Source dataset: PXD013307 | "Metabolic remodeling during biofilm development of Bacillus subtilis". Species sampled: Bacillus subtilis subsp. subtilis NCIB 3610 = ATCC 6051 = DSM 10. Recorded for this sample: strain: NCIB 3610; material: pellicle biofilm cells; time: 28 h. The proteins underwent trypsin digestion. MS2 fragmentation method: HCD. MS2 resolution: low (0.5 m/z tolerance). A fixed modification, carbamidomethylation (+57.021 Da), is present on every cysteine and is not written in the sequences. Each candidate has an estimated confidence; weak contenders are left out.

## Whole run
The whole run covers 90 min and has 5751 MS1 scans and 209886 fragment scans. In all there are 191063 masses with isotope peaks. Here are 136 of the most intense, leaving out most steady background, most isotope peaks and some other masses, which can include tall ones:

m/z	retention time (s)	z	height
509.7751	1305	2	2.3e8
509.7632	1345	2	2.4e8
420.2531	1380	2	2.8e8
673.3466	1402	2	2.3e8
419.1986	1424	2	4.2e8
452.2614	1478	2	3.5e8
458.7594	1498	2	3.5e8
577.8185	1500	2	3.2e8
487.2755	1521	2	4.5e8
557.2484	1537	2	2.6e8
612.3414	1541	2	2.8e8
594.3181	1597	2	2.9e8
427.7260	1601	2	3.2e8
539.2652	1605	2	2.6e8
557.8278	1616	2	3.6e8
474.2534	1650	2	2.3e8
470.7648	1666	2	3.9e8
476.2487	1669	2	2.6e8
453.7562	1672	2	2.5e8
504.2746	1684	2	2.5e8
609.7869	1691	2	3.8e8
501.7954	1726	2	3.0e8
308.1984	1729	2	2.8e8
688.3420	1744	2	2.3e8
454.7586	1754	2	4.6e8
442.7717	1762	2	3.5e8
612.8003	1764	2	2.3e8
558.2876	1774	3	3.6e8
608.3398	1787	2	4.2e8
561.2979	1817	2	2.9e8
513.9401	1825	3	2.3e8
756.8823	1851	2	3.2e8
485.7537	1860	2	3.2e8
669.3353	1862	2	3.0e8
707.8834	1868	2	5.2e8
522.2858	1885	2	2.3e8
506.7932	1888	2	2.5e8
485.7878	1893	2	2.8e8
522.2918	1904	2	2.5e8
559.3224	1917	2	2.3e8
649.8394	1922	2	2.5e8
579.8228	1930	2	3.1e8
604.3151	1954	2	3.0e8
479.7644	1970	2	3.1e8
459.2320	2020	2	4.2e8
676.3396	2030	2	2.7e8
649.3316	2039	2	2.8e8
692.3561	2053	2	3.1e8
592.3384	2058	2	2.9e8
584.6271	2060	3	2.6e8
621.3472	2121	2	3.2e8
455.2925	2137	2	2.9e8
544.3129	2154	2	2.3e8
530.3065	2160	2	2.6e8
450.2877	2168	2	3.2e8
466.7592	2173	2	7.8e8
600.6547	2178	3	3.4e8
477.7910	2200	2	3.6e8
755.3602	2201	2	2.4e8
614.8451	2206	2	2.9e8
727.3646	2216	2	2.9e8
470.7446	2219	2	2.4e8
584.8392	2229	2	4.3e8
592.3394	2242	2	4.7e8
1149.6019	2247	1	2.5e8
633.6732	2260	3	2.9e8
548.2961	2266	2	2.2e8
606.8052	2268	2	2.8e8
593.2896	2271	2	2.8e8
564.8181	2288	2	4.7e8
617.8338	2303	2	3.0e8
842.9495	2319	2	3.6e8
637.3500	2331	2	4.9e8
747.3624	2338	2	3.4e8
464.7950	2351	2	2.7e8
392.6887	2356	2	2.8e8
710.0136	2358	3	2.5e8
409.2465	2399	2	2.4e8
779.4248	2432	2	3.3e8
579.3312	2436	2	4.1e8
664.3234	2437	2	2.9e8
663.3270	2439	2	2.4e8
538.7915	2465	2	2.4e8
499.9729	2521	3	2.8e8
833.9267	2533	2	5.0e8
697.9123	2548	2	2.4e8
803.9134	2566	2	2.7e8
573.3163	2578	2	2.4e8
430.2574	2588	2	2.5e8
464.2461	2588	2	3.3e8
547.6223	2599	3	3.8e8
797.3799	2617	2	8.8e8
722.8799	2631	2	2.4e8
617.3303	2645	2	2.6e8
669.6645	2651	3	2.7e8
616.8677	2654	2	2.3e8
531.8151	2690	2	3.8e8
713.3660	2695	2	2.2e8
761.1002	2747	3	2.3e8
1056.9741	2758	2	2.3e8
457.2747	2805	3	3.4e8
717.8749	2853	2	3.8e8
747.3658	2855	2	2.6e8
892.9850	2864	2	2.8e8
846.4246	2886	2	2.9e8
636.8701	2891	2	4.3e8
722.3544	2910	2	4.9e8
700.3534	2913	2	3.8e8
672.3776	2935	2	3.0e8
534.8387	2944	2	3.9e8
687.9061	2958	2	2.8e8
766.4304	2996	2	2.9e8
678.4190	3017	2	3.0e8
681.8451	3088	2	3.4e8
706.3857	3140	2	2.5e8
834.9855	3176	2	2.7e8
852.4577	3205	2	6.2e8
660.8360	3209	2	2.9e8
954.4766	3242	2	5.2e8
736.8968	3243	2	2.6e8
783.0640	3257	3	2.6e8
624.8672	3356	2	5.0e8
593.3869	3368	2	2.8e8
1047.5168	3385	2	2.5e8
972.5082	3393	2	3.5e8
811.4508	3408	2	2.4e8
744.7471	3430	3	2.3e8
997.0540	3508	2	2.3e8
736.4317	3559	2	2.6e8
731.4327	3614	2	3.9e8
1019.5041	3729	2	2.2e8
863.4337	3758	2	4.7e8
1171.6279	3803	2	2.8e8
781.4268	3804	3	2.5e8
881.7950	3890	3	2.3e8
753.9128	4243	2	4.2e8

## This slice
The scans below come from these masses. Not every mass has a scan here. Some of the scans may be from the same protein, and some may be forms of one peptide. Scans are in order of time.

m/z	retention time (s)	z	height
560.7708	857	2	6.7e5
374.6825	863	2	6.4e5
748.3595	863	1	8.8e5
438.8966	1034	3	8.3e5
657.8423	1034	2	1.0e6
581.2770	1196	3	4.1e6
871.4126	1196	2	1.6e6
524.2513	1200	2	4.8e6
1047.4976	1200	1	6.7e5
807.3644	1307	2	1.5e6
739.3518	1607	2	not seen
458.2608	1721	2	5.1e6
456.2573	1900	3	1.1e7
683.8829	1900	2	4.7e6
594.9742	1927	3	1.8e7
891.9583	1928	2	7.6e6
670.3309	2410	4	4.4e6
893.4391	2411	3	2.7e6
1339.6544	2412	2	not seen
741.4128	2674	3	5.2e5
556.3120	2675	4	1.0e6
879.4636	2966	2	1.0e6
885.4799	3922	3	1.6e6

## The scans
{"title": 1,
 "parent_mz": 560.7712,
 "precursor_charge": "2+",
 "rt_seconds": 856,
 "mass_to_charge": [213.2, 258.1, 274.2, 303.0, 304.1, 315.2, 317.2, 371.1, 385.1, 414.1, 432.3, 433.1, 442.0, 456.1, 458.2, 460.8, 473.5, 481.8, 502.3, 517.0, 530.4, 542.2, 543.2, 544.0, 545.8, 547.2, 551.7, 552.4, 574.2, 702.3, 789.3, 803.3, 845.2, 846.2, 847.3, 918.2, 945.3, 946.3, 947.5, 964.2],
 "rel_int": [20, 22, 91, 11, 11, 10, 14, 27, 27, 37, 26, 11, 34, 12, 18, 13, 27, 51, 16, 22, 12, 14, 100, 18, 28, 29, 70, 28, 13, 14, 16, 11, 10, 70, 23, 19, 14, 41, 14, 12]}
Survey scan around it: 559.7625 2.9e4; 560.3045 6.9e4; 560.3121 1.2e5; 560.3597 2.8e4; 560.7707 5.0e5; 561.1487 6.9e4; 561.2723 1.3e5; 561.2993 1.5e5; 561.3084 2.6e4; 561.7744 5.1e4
Rank 1: SAVGSGDRSER
Probability correct: 99%
Competing matches: none
Protein: Peptide chain release factor 1 (prfA, P45872)
Fragment ions: 304.1 y2, 547.2 y4, 432.3 y8++, 481.8 y9++, 258.1 b3, 315.2 b4, 574.2 b7, 946.3 b10, 945.3 y9-NH3, 702.3 y6-NH3 or a8, 789.3 y7-NH3 or a9, 551.7 precursor-H2O++, 947.5 b10 13C

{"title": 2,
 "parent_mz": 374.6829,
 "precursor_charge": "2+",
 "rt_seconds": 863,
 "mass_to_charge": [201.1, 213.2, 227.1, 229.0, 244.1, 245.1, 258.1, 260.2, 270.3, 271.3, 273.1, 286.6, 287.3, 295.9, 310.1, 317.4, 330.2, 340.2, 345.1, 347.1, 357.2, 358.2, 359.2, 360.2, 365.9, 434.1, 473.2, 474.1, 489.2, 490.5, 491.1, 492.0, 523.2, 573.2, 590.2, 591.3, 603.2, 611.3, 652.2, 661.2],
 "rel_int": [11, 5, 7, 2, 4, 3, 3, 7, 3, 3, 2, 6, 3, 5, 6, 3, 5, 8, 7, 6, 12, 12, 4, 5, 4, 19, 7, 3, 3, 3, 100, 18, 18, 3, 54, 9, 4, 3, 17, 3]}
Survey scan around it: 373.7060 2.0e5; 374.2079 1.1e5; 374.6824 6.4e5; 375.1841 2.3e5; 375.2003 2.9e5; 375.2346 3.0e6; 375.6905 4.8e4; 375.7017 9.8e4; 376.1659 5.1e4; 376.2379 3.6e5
Rank 1: SAVGSGDR
Probability correct: 99%
Competing matches: none
Protein: Peptide chain release factor 1 (prfA, P45872)
Fragment ions: 347.1 y3, 434.1 y4, 491.1 y5, 590.2 y6, 661.2 y7, 258.1 b3, 273.1 y2-NH3, 473.2 y5-H2O, 573.2 y6-NH3, 492.0 y5 13C, 591.3 y6 13C

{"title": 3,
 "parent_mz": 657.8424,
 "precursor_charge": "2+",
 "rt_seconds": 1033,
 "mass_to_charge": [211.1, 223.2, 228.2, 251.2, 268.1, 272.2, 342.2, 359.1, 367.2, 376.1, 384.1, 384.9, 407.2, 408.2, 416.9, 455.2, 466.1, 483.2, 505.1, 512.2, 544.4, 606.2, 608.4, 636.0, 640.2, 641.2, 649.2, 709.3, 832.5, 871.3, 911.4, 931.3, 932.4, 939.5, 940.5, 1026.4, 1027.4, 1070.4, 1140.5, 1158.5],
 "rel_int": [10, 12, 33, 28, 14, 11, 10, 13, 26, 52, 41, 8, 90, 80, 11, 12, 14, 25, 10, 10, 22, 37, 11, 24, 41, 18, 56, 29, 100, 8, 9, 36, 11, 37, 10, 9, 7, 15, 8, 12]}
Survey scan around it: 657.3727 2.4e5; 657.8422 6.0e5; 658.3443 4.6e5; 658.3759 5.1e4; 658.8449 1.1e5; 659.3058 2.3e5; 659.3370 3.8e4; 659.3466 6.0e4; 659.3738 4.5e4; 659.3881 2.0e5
Rank 1: VQRVPETESGGR
Probability correct: 99%
Competing matches: none
Protein: Peptide chain release factor 1 (prfA, P45872)
Fragment ions: 376.1 y4, 505.1 y5, 606.2 y6, 832.5 y8, 416.9 y8++, 931.3 y9, 544.4 y10++, 608.4 y11++, 228.2 b2, 384.1 b3, 483.2 b4, 709.3 b6, 939.5 b8, 1026.4 b9, 1140.5 b11, 272.2 y3-NH3, 1070.4 y10-NH3, 211.1 b2-NH3, 367.2 b3-NH3, 455.2 a4, 359.1 y4-NH3 or y7-H2O++, 466.1 b4-NH3 or y9++, 649.2 precursor-H2O++, 932.4 y9 13C, 940.5 b8 13C, 1027.4 b9 13C

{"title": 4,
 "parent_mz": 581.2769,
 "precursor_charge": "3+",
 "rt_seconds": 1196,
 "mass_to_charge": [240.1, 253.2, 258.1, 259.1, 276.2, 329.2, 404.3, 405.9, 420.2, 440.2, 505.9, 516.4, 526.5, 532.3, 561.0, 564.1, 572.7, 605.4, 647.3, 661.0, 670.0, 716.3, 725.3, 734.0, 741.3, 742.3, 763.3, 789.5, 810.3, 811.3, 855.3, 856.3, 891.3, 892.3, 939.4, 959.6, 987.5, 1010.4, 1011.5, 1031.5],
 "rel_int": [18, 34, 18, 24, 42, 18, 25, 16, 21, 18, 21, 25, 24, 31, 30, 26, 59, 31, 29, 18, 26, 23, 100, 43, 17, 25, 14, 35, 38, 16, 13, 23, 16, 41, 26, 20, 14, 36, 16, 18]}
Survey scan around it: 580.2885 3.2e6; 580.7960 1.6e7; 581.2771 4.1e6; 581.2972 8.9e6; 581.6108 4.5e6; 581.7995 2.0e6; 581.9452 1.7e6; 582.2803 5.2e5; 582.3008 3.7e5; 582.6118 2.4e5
Rank 1: FQQEAQAEYDQTRK
Probability correct: 99%
Competing matches: none
Protein: Peptide chain release factor 1 (prfA, P45872)
Fragment ions: 532.3 y4, 647.3 y5, 810.3 y6, 405.9 y6++, 939.4 y7, 1010.4 y8, 505.9 y8++, 605.4 y10++, 734.0 y12++, 276.2 b2, 258.1 b2-H2O, 259.1 b2-NH3, 404.3 y3 or b3, 661.0 b11-H2O++ or y11-H2O++, 670.0 y11++ or b11++, 811.3 y6 13C, 1011.5 y8 13C

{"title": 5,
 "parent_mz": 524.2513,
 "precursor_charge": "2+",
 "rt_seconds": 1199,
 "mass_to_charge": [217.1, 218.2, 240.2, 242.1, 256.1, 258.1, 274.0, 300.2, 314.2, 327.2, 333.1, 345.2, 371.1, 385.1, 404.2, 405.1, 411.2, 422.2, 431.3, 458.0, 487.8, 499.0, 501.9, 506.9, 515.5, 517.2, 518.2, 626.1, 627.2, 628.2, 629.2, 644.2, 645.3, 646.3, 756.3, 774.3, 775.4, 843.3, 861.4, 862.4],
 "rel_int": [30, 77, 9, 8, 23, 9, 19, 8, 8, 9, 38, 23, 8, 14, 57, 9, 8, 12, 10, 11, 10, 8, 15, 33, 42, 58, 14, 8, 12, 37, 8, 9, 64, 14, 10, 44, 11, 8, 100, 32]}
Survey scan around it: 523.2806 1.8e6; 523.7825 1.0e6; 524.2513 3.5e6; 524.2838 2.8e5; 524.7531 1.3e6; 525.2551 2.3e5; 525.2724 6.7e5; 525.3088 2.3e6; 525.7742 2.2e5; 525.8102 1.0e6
Rank 1: DASEQLADAK
Probability correct: 99%
Competing matches: none
Protein: Peptide chain release factor 1 (prfA, P45872)
Fragment ions: 218.2 y2, 333.1 y3, 404.2 y4, 517.2 y5, 645.3 y6, 774.3 y7, 861.4 y8, 431.3 y8++, 274.0 b3, 644.2 b6, 314.2 y6-H2O++, 756.3 y7-H2O, 843.3 y8-H2O, 256.1 b3-H2O, 385.1 b4-H2O, 626.1 b6-H2O, 627.2 b6-NH3, 515.5 precursor-H2O++, 405.1 y4 13C, 518.2 y5 13C, 646.3 y6 13C, 775.4 y7 13C, 862.4 y8 13C

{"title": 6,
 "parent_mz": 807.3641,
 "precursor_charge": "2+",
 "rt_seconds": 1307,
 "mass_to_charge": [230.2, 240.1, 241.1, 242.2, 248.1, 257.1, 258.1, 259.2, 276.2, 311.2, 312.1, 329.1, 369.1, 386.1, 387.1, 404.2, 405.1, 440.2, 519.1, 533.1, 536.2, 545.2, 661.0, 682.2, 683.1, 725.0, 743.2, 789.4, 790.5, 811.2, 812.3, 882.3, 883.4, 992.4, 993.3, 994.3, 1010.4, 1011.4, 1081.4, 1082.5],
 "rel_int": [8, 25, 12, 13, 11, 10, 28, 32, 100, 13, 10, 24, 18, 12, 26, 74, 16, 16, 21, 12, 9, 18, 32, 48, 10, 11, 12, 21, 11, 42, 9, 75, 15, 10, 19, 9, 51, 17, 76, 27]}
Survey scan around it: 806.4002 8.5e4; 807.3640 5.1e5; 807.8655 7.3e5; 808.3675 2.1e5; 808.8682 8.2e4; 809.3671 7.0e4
Compared with scan 4, this peptide measures about 128.10 Da lighter. Shifted by that mass: that scan's y5 to 519.1 (y4 here), y6 to 682.2 (y5 here), y7 to 811.2 (y6 here), y8 to 882.3 (y7 here).
Rank 1: FQQEAQAEYDQTR
Probability correct: 98%
Competing matches: none
Protein: Peptide chain release factor 1 (prfA, P45872)
Fragment ions: 276.2 y2, 519.1 y4, 682.2 y5, 811.2 y6, 882.3 y7, 1010.4 y8, 1081.4 y9, 533.1 b4, 992.4 y8-H2O, 387.1 b3-NH3, 248.1 a2, 258.1 b2-H2O or y2-H2O, 386.1 b3-H2O or y3-H2O, 404.2 y3 or b3, 683.1 y5 13C, 812.3 y6 13C, 883.4 y7 13C, 1011.4 y8 13C, 1082.5 y9 13C

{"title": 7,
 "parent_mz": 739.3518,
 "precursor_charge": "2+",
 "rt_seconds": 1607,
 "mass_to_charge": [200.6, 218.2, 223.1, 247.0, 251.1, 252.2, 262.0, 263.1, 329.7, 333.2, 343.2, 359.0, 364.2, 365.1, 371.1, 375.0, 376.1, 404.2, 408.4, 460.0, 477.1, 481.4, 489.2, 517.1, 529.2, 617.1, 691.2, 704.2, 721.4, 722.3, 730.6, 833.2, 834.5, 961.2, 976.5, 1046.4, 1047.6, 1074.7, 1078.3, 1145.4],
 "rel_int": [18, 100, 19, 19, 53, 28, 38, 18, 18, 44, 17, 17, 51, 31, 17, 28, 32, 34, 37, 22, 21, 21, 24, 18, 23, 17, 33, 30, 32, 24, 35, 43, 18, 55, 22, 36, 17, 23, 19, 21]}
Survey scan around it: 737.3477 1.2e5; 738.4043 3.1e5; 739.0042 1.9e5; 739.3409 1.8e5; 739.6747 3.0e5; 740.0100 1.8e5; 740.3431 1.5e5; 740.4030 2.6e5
Compared with scan 5, the neutral mass is about 430.20 Da heavier. The peaks in common include scan 5's y2, y3 and y4. Shifted by that mass: scan 5's b3 to 704.2 (b6 here).
Rank 1: [-17.0265]-QYRDASEQLADAK
Probability correct: 99%
Competing matches: none
Protein: Peptide chain release factor 1 (prfA, P45872)
Fragment ions: 218.2 y2, 333.2 y3, 404.2 y4, 617.1 b5, 704.2 b6, 833.2 b7, 481.4 b8++, 1145.4 b10, 529.2 b4-NH3, 247.0 a2, 730.6 precursor-H2O++

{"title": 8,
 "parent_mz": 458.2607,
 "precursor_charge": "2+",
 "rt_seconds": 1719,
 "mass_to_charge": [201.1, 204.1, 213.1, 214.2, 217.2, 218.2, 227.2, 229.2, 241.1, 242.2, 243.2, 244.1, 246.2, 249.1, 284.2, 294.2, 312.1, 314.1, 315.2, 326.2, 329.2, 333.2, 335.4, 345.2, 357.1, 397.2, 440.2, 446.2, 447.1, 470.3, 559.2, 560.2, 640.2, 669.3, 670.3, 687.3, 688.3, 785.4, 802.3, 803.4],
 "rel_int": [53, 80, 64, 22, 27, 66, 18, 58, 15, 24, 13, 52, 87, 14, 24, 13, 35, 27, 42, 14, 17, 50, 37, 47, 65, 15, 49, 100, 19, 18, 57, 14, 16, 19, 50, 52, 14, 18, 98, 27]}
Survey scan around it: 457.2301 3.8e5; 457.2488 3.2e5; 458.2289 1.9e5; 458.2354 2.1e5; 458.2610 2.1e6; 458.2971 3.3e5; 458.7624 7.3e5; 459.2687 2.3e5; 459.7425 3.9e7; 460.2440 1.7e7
Rank 1: LDQILEGK
Probability correct: 99%
Competing matches: none
Protein: Peptide chain release factor 1 (prfA, P45872)
Fragment ions: 204.1 y2, 333.2 y3, 446.2 y4, 559.2 y5, 687.3 y6, 802.3 y7, 229.2 b2, 357.1 b3, 470.3 b4, 669.3 y6-H2O, 785.4 y7-NH3, 201.1 a2, 329.2 a3, 447.1 y4 13C, 560.2 y5 13C, 688.3 y6 13C, 803.4 y7 13C

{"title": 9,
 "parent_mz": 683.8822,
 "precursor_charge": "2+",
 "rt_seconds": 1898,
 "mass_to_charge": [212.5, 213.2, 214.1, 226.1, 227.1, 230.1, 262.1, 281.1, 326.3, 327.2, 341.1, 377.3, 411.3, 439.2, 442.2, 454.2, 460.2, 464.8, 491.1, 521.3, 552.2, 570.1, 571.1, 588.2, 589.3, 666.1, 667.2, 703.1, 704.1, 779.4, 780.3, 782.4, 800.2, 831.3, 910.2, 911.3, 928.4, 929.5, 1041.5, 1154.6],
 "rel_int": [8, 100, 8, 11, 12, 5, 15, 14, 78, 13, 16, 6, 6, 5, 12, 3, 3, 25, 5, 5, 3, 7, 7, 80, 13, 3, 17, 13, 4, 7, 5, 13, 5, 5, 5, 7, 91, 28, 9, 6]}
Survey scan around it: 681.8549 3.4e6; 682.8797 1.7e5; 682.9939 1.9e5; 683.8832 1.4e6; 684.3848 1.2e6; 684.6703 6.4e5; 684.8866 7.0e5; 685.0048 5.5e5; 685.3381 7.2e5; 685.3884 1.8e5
Rank 1: VLLIPKDPNDDK
Probability correct: 99%
Competing matches: none
Protein: Peptide chain release factor 1 (prfA, P45872)
Fragment ions: 262.1 y2, 377.3 y3, 491.1 y4, 588.2 y5, 703.1 y6, 831.3 y7, 928.4 y8, 464.8 y8++, 1041.5 y9, 521.3 y9++, 1154.6 y10, 213.2 b2, 326.3 b3, 439.2 b4, 779.4 b7, 570.1 y5-H2O, 571.1 y5-NH3, 911.3 y8-NH3, 411.3 a4, 589.3 y5 13C, 704.1 y6 13C, 929.5 y8 13C

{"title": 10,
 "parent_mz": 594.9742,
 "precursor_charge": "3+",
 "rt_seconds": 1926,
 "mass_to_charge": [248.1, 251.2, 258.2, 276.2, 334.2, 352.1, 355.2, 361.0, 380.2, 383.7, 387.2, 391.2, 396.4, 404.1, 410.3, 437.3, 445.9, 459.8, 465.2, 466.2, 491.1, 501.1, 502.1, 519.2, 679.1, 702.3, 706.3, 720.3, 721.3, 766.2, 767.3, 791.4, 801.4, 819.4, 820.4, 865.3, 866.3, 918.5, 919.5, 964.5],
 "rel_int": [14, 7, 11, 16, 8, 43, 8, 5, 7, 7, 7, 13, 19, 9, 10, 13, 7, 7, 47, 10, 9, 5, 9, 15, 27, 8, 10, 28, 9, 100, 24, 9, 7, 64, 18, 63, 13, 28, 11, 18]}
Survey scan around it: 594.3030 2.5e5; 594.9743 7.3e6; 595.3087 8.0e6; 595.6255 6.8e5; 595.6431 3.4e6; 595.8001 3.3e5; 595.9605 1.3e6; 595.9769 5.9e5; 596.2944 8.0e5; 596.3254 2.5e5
Rank 1: LTHLPTGVVVSCQDEK
Probability correct: 99%
Competing matches: none
Protein: Peptide chain release factor 1 (prfA, P45872)
Fragment ions: 276.2 y2, 391.2 y3, 519.2 y4, 679.1 y5, 766.2 y6, 383.7 y6++, 865.3 y7, 964.5 y8, 352.1 b3, 465.2 b4, 720.3 b7, 410.3 b8++, 918.5 b9, 459.8 b9++, 258.2 y2-H2O, 501.1 y4-H2O, 502.1 y4-NH3, 334.2 b3-H2O, 702.3 b7-H2O, 801.4 b8-H2O, 437.3 a4, 819.4 b8 or b15++, 466.2 b4 13C, 721.3 b7 13C, 767.3 y6 13C, 866.3 y7 13C, 919.5 b9 13C

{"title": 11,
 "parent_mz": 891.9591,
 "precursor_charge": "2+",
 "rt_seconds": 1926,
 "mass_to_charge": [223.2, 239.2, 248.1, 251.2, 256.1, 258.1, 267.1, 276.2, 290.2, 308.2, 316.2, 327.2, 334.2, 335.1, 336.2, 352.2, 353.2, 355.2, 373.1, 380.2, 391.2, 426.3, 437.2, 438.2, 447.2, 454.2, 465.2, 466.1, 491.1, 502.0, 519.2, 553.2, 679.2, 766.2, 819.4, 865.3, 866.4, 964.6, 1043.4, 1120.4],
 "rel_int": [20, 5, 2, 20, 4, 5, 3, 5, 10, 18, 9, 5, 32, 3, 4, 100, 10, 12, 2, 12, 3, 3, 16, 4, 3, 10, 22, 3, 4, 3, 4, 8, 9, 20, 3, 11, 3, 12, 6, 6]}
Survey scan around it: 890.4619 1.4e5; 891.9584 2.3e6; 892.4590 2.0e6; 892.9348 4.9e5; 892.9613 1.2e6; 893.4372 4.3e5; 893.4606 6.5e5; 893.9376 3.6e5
Same neutral mass as scan 10, in a different charge state and at about the same time. The peaks in common include scan 10's b3, b4, y2, y3, y4, y5, y6 and y7.
Rank 1: LTHLPTGVVVSCQDEK
Probability correct: 99%
Competing matches: none
Protein: Peptide chain release factor 1 (prfA, P45872)
Fragment ions: 276.2 y2, 391.2 y3, 519.2 y4, 679.2 y5, 766.2 y6, 865.3 y7, 1120.4 y10, 352.2 b3, 465.2 b4, 819.4 b8, 258.1 y2-H2O, 373.1 y3-H2O, 334.2 b3-H2O, 447.2 b4-H2O, 437.2 a4, 353.2 b3 13C, 466.1 b4 13C, 866.4 y7 13C

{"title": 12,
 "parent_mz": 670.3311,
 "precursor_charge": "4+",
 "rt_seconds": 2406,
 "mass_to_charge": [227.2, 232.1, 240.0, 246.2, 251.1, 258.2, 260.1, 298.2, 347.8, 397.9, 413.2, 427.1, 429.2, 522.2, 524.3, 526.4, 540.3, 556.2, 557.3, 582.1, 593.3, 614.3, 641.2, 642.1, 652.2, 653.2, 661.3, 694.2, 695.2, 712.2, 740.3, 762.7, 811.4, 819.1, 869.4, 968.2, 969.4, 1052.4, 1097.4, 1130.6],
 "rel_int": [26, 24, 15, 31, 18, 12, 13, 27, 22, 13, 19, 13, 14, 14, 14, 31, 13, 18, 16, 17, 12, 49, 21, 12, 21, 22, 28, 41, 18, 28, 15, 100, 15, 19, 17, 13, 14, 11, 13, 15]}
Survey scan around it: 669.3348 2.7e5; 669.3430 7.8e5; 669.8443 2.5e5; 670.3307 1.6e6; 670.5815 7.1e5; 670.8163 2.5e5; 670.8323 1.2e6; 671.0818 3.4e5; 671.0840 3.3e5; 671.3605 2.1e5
Rank 1: IHTSTATVACLPEAEEVEVDIHEK
Probability correct: 99%
Competing matches: none
Protein: Peptide chain release factor 1 (prfA, P45872)
Fragment ions: 413.2 y3, 526.4 y4, 641.2 y5, 740.3 y6, 869.4 y7, 1097.4 y9, 614.3 y10++, 762.7 y13++, 819.1 y14++, 251.1 b2, 540.3 b5, 712.2 b7, 811.4 b8, 258.2 y2-H2O, 593.3 b6-H2O, 694.2 b7-H2O, 522.2 b5-H2O or b10++, 642.1 y5 13C, 695.2 b7-H2O 13C

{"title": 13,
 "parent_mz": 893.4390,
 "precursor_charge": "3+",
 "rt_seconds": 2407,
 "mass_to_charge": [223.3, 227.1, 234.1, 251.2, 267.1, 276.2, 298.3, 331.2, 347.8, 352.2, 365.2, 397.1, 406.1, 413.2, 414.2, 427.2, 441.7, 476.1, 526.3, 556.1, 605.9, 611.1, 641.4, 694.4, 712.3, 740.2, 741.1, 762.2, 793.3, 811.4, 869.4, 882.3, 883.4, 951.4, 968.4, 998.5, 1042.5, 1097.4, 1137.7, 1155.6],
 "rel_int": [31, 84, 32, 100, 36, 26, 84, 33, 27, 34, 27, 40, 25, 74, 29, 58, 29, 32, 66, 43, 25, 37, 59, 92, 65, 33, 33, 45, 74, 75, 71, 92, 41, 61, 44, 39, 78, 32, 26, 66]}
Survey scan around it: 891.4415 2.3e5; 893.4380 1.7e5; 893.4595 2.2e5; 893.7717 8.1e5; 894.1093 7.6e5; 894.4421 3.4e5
Same neutral mass as scan 12, in a different charge state and at about the same time. The peaks in common include that scan's b8, y3, y4, y5, y6, y7, y9 and y13++.
Rank 1: IHTSTATVACLPEAEEVEVDIHEK
Probability correct: 99%
Competing matches: none
Protein: Peptide chain release factor 1 (prfA, P45872)
Fragment ions: 276.2 y2, 413.2 y3, 526.3 y4, 641.4 y5, 740.2 y6, 869.4 y7, 968.4 y8, 1097.4 y9, 762.2 y13++, 251.2 b2, 352.2 b3, 712.3 b7, 811.4 b8, 406.1 b8++, 441.7 b9++, 1042.5 b10, 1155.6 b11, 347.8 b7-H2O++, 1137.7 b11-H2O, 414.2 y3 13C

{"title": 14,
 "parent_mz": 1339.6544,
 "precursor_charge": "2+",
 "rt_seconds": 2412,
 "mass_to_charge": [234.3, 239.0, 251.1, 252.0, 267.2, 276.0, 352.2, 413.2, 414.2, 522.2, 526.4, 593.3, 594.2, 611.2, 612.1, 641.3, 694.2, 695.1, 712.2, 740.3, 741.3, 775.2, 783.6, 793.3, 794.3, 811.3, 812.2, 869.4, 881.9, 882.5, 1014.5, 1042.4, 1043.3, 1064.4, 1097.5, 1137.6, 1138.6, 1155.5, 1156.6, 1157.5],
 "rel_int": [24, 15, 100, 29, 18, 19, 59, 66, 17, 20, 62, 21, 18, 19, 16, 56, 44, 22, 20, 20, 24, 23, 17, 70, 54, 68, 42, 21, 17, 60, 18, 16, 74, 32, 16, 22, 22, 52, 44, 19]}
Same neutral mass as scan 13, in a different charge state and at about the same time. Recurring here: that scan's b11, y2, y3, y4, y5, y6, y7 and y9.
Rank 1: IHTSTATVACLPEAEEVEVDIHEK
Probability correct: 99%
Competing matches: none
Protein: Peptide chain release factor 1 (prfA, P45872)
Fragment ions: 276.0 y2, 413.2 y3, 526.4 y4, 641.3 y5, 740.3 y6, 869.4 y7, 1097.5 y9, 251.1 b2, 352.2 b3, 611.2 b6, 712.2 b7, 811.3 b8, 882.5 b9, 1042.4 b10, 1155.5 b11, 522.2 b5-H2O, 593.3 b6-H2O, 793.3 b8-H2O, 1137.6 b11-H2O, 1014.5 a10, 414.2 y3 13C, 812.2 b8 13C, 1156.6 b11 13C

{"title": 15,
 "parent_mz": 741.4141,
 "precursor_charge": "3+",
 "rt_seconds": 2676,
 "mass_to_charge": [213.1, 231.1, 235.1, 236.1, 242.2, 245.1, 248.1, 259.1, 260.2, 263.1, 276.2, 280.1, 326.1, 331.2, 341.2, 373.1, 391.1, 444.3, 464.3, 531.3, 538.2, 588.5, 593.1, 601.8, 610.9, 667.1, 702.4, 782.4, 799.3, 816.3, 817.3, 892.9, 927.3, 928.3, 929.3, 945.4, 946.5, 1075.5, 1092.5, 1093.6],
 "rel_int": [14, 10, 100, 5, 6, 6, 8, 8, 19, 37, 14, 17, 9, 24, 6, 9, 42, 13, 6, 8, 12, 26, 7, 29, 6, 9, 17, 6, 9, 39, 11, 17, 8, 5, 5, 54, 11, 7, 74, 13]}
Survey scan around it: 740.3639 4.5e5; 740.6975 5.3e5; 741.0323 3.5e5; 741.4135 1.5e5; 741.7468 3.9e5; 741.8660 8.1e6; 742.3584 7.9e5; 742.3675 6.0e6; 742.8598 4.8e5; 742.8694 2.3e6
Against scan 9, the neutral mass is about 855.47 Da heavier. The peaks in common include that scan's b2 and b3. Moved by the same mass, divided by the ion's charge: that scan's y8++ to 892.9 (y15++ here).
Rank 1: VLLIPKDPNDDKNVIMEIR
Probability correct: 90%
Competing matches: none
Protein: Peptide chain release factor 1 (prfA, P45872)
Fragment ions: 331.2 y5++, 892.9 y15++, 213.1 b2, 326.1 b3, 610.9 b11++, 531.3 y4-NH3, 601.8 b11-H2O++

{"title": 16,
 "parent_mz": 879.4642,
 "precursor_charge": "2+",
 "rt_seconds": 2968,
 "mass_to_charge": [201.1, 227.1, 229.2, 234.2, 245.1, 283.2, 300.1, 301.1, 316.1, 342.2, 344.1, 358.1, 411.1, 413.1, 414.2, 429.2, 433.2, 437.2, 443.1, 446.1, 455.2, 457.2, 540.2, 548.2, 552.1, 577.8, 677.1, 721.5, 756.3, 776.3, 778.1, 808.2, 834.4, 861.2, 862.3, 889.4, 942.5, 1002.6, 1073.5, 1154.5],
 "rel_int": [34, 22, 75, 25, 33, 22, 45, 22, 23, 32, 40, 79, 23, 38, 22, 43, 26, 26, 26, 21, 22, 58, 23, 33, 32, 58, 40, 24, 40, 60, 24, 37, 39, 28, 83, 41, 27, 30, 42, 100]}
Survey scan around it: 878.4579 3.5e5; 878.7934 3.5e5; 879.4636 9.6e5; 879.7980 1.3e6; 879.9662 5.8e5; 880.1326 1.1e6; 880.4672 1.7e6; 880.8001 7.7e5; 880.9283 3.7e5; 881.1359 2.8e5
Rank 1: LDEVVEALIVEDQASK
Probability correct: 99%
Competing matches: none
Protein: Peptide chain release factor 1 (prfA, P45872)
Fragment ions: 234.2 y2, 433.2 y4, 548.2 y5, 776.3 y7, 889.4 y8, 1002.6 y9, 1073.5 y10, 229.2 b2, 358.1 b3, 457.2 b4, 756.3 b7, 201.1 a2, 429.2 a4

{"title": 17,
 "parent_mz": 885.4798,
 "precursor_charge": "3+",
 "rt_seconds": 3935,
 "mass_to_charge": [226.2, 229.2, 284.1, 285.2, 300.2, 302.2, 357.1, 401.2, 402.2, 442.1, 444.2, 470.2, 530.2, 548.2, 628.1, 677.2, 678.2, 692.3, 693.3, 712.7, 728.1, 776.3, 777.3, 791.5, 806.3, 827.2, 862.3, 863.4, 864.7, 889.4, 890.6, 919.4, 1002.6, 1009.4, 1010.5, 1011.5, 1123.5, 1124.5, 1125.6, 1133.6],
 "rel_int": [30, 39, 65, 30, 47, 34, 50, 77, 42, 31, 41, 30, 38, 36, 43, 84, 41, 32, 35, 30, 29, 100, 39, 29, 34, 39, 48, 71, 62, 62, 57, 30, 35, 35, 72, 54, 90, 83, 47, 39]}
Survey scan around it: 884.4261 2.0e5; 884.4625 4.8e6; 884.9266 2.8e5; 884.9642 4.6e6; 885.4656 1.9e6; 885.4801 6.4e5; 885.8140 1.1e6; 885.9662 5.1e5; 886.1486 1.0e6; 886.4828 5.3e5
Compared with scan 16, this peptide measures about 896.50 Da heavier. The peaks in common include scan 16's y5, y7, y8 and y9.
Rank 1: LDQILEGKLDEVVEALIVEDQASK
Probability correct: 99%
Competing matches: none
Protein: Peptide chain release factor 1 (prfA, P45872)
Fragment ions: 548.2 y5, 677.2 y6, 776.3 y7, 889.4 y8, 1002.6 y9, 357.1 b3, 470.2 b4, 1010.5 b9, 791.5 b14++, 827.2 b15++, 678.2 y6 13C, 777.3 y7 13C, 1011.5 b9 13C

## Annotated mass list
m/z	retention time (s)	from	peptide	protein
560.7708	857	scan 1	SAVGSGDRSER	prfA
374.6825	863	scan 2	SAVGSGDR	prfA
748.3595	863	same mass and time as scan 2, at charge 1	SAVGSGDR	prfA
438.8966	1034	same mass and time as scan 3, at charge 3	VQRVPETESGGR	prfA
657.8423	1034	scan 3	VQRVPETESGGR	prfA
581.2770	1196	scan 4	FQQEAQAEYDQTRK	prfA
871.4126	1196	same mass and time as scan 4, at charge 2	FQQEAQAEYDQTRK	prfA
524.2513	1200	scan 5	DASEQLADAK	prfA
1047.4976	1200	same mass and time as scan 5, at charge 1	DASEQLADAK	prfA
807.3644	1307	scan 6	FQQEAQAEYDQTR	prfA
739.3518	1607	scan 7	[-17.0265]-QYRDASEQLADAK	prfA
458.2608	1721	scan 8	LDQILEGK	prfA
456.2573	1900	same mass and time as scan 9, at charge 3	VLLIPKDPNDDK	prfA
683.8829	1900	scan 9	VLLIPKDPNDDK	prfA
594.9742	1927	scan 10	LTHLPTGVVVSCQDEK	prfA
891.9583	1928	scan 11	LTHLPTGVVVSCQDEK	prfA
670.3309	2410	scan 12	IHTSTATVACLPEAEEVEVDIHEK	prfA
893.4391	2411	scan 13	IHTSTATVACLPEAEEVEVDIHEK	prfA
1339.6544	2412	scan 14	IHTSTATVACLPEAEEVEVDIHEK	prfA
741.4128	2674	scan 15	VLLIPKDPNDDKNVIMEIR	prfA
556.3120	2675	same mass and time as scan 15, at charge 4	VLLIPKDPNDDKNVIMEIR	prfA
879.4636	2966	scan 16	LDEVVEALIVEDQASK	prfA
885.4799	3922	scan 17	LDQILEGKLDEVVEALIVEDQASK	prfA

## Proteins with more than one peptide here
- Scans 1, 2, 3, 4, 5, 6, 7, 8, 9, 10, 11, 12, 13, 14, 15, 16 and 17: 14 peptides of Peptide chain release factor 1 (prfA, P45872). These scans cover residues 50-62, 97-115, 183-218, 244-259, 280-304 and 327-350 of its 356 residues.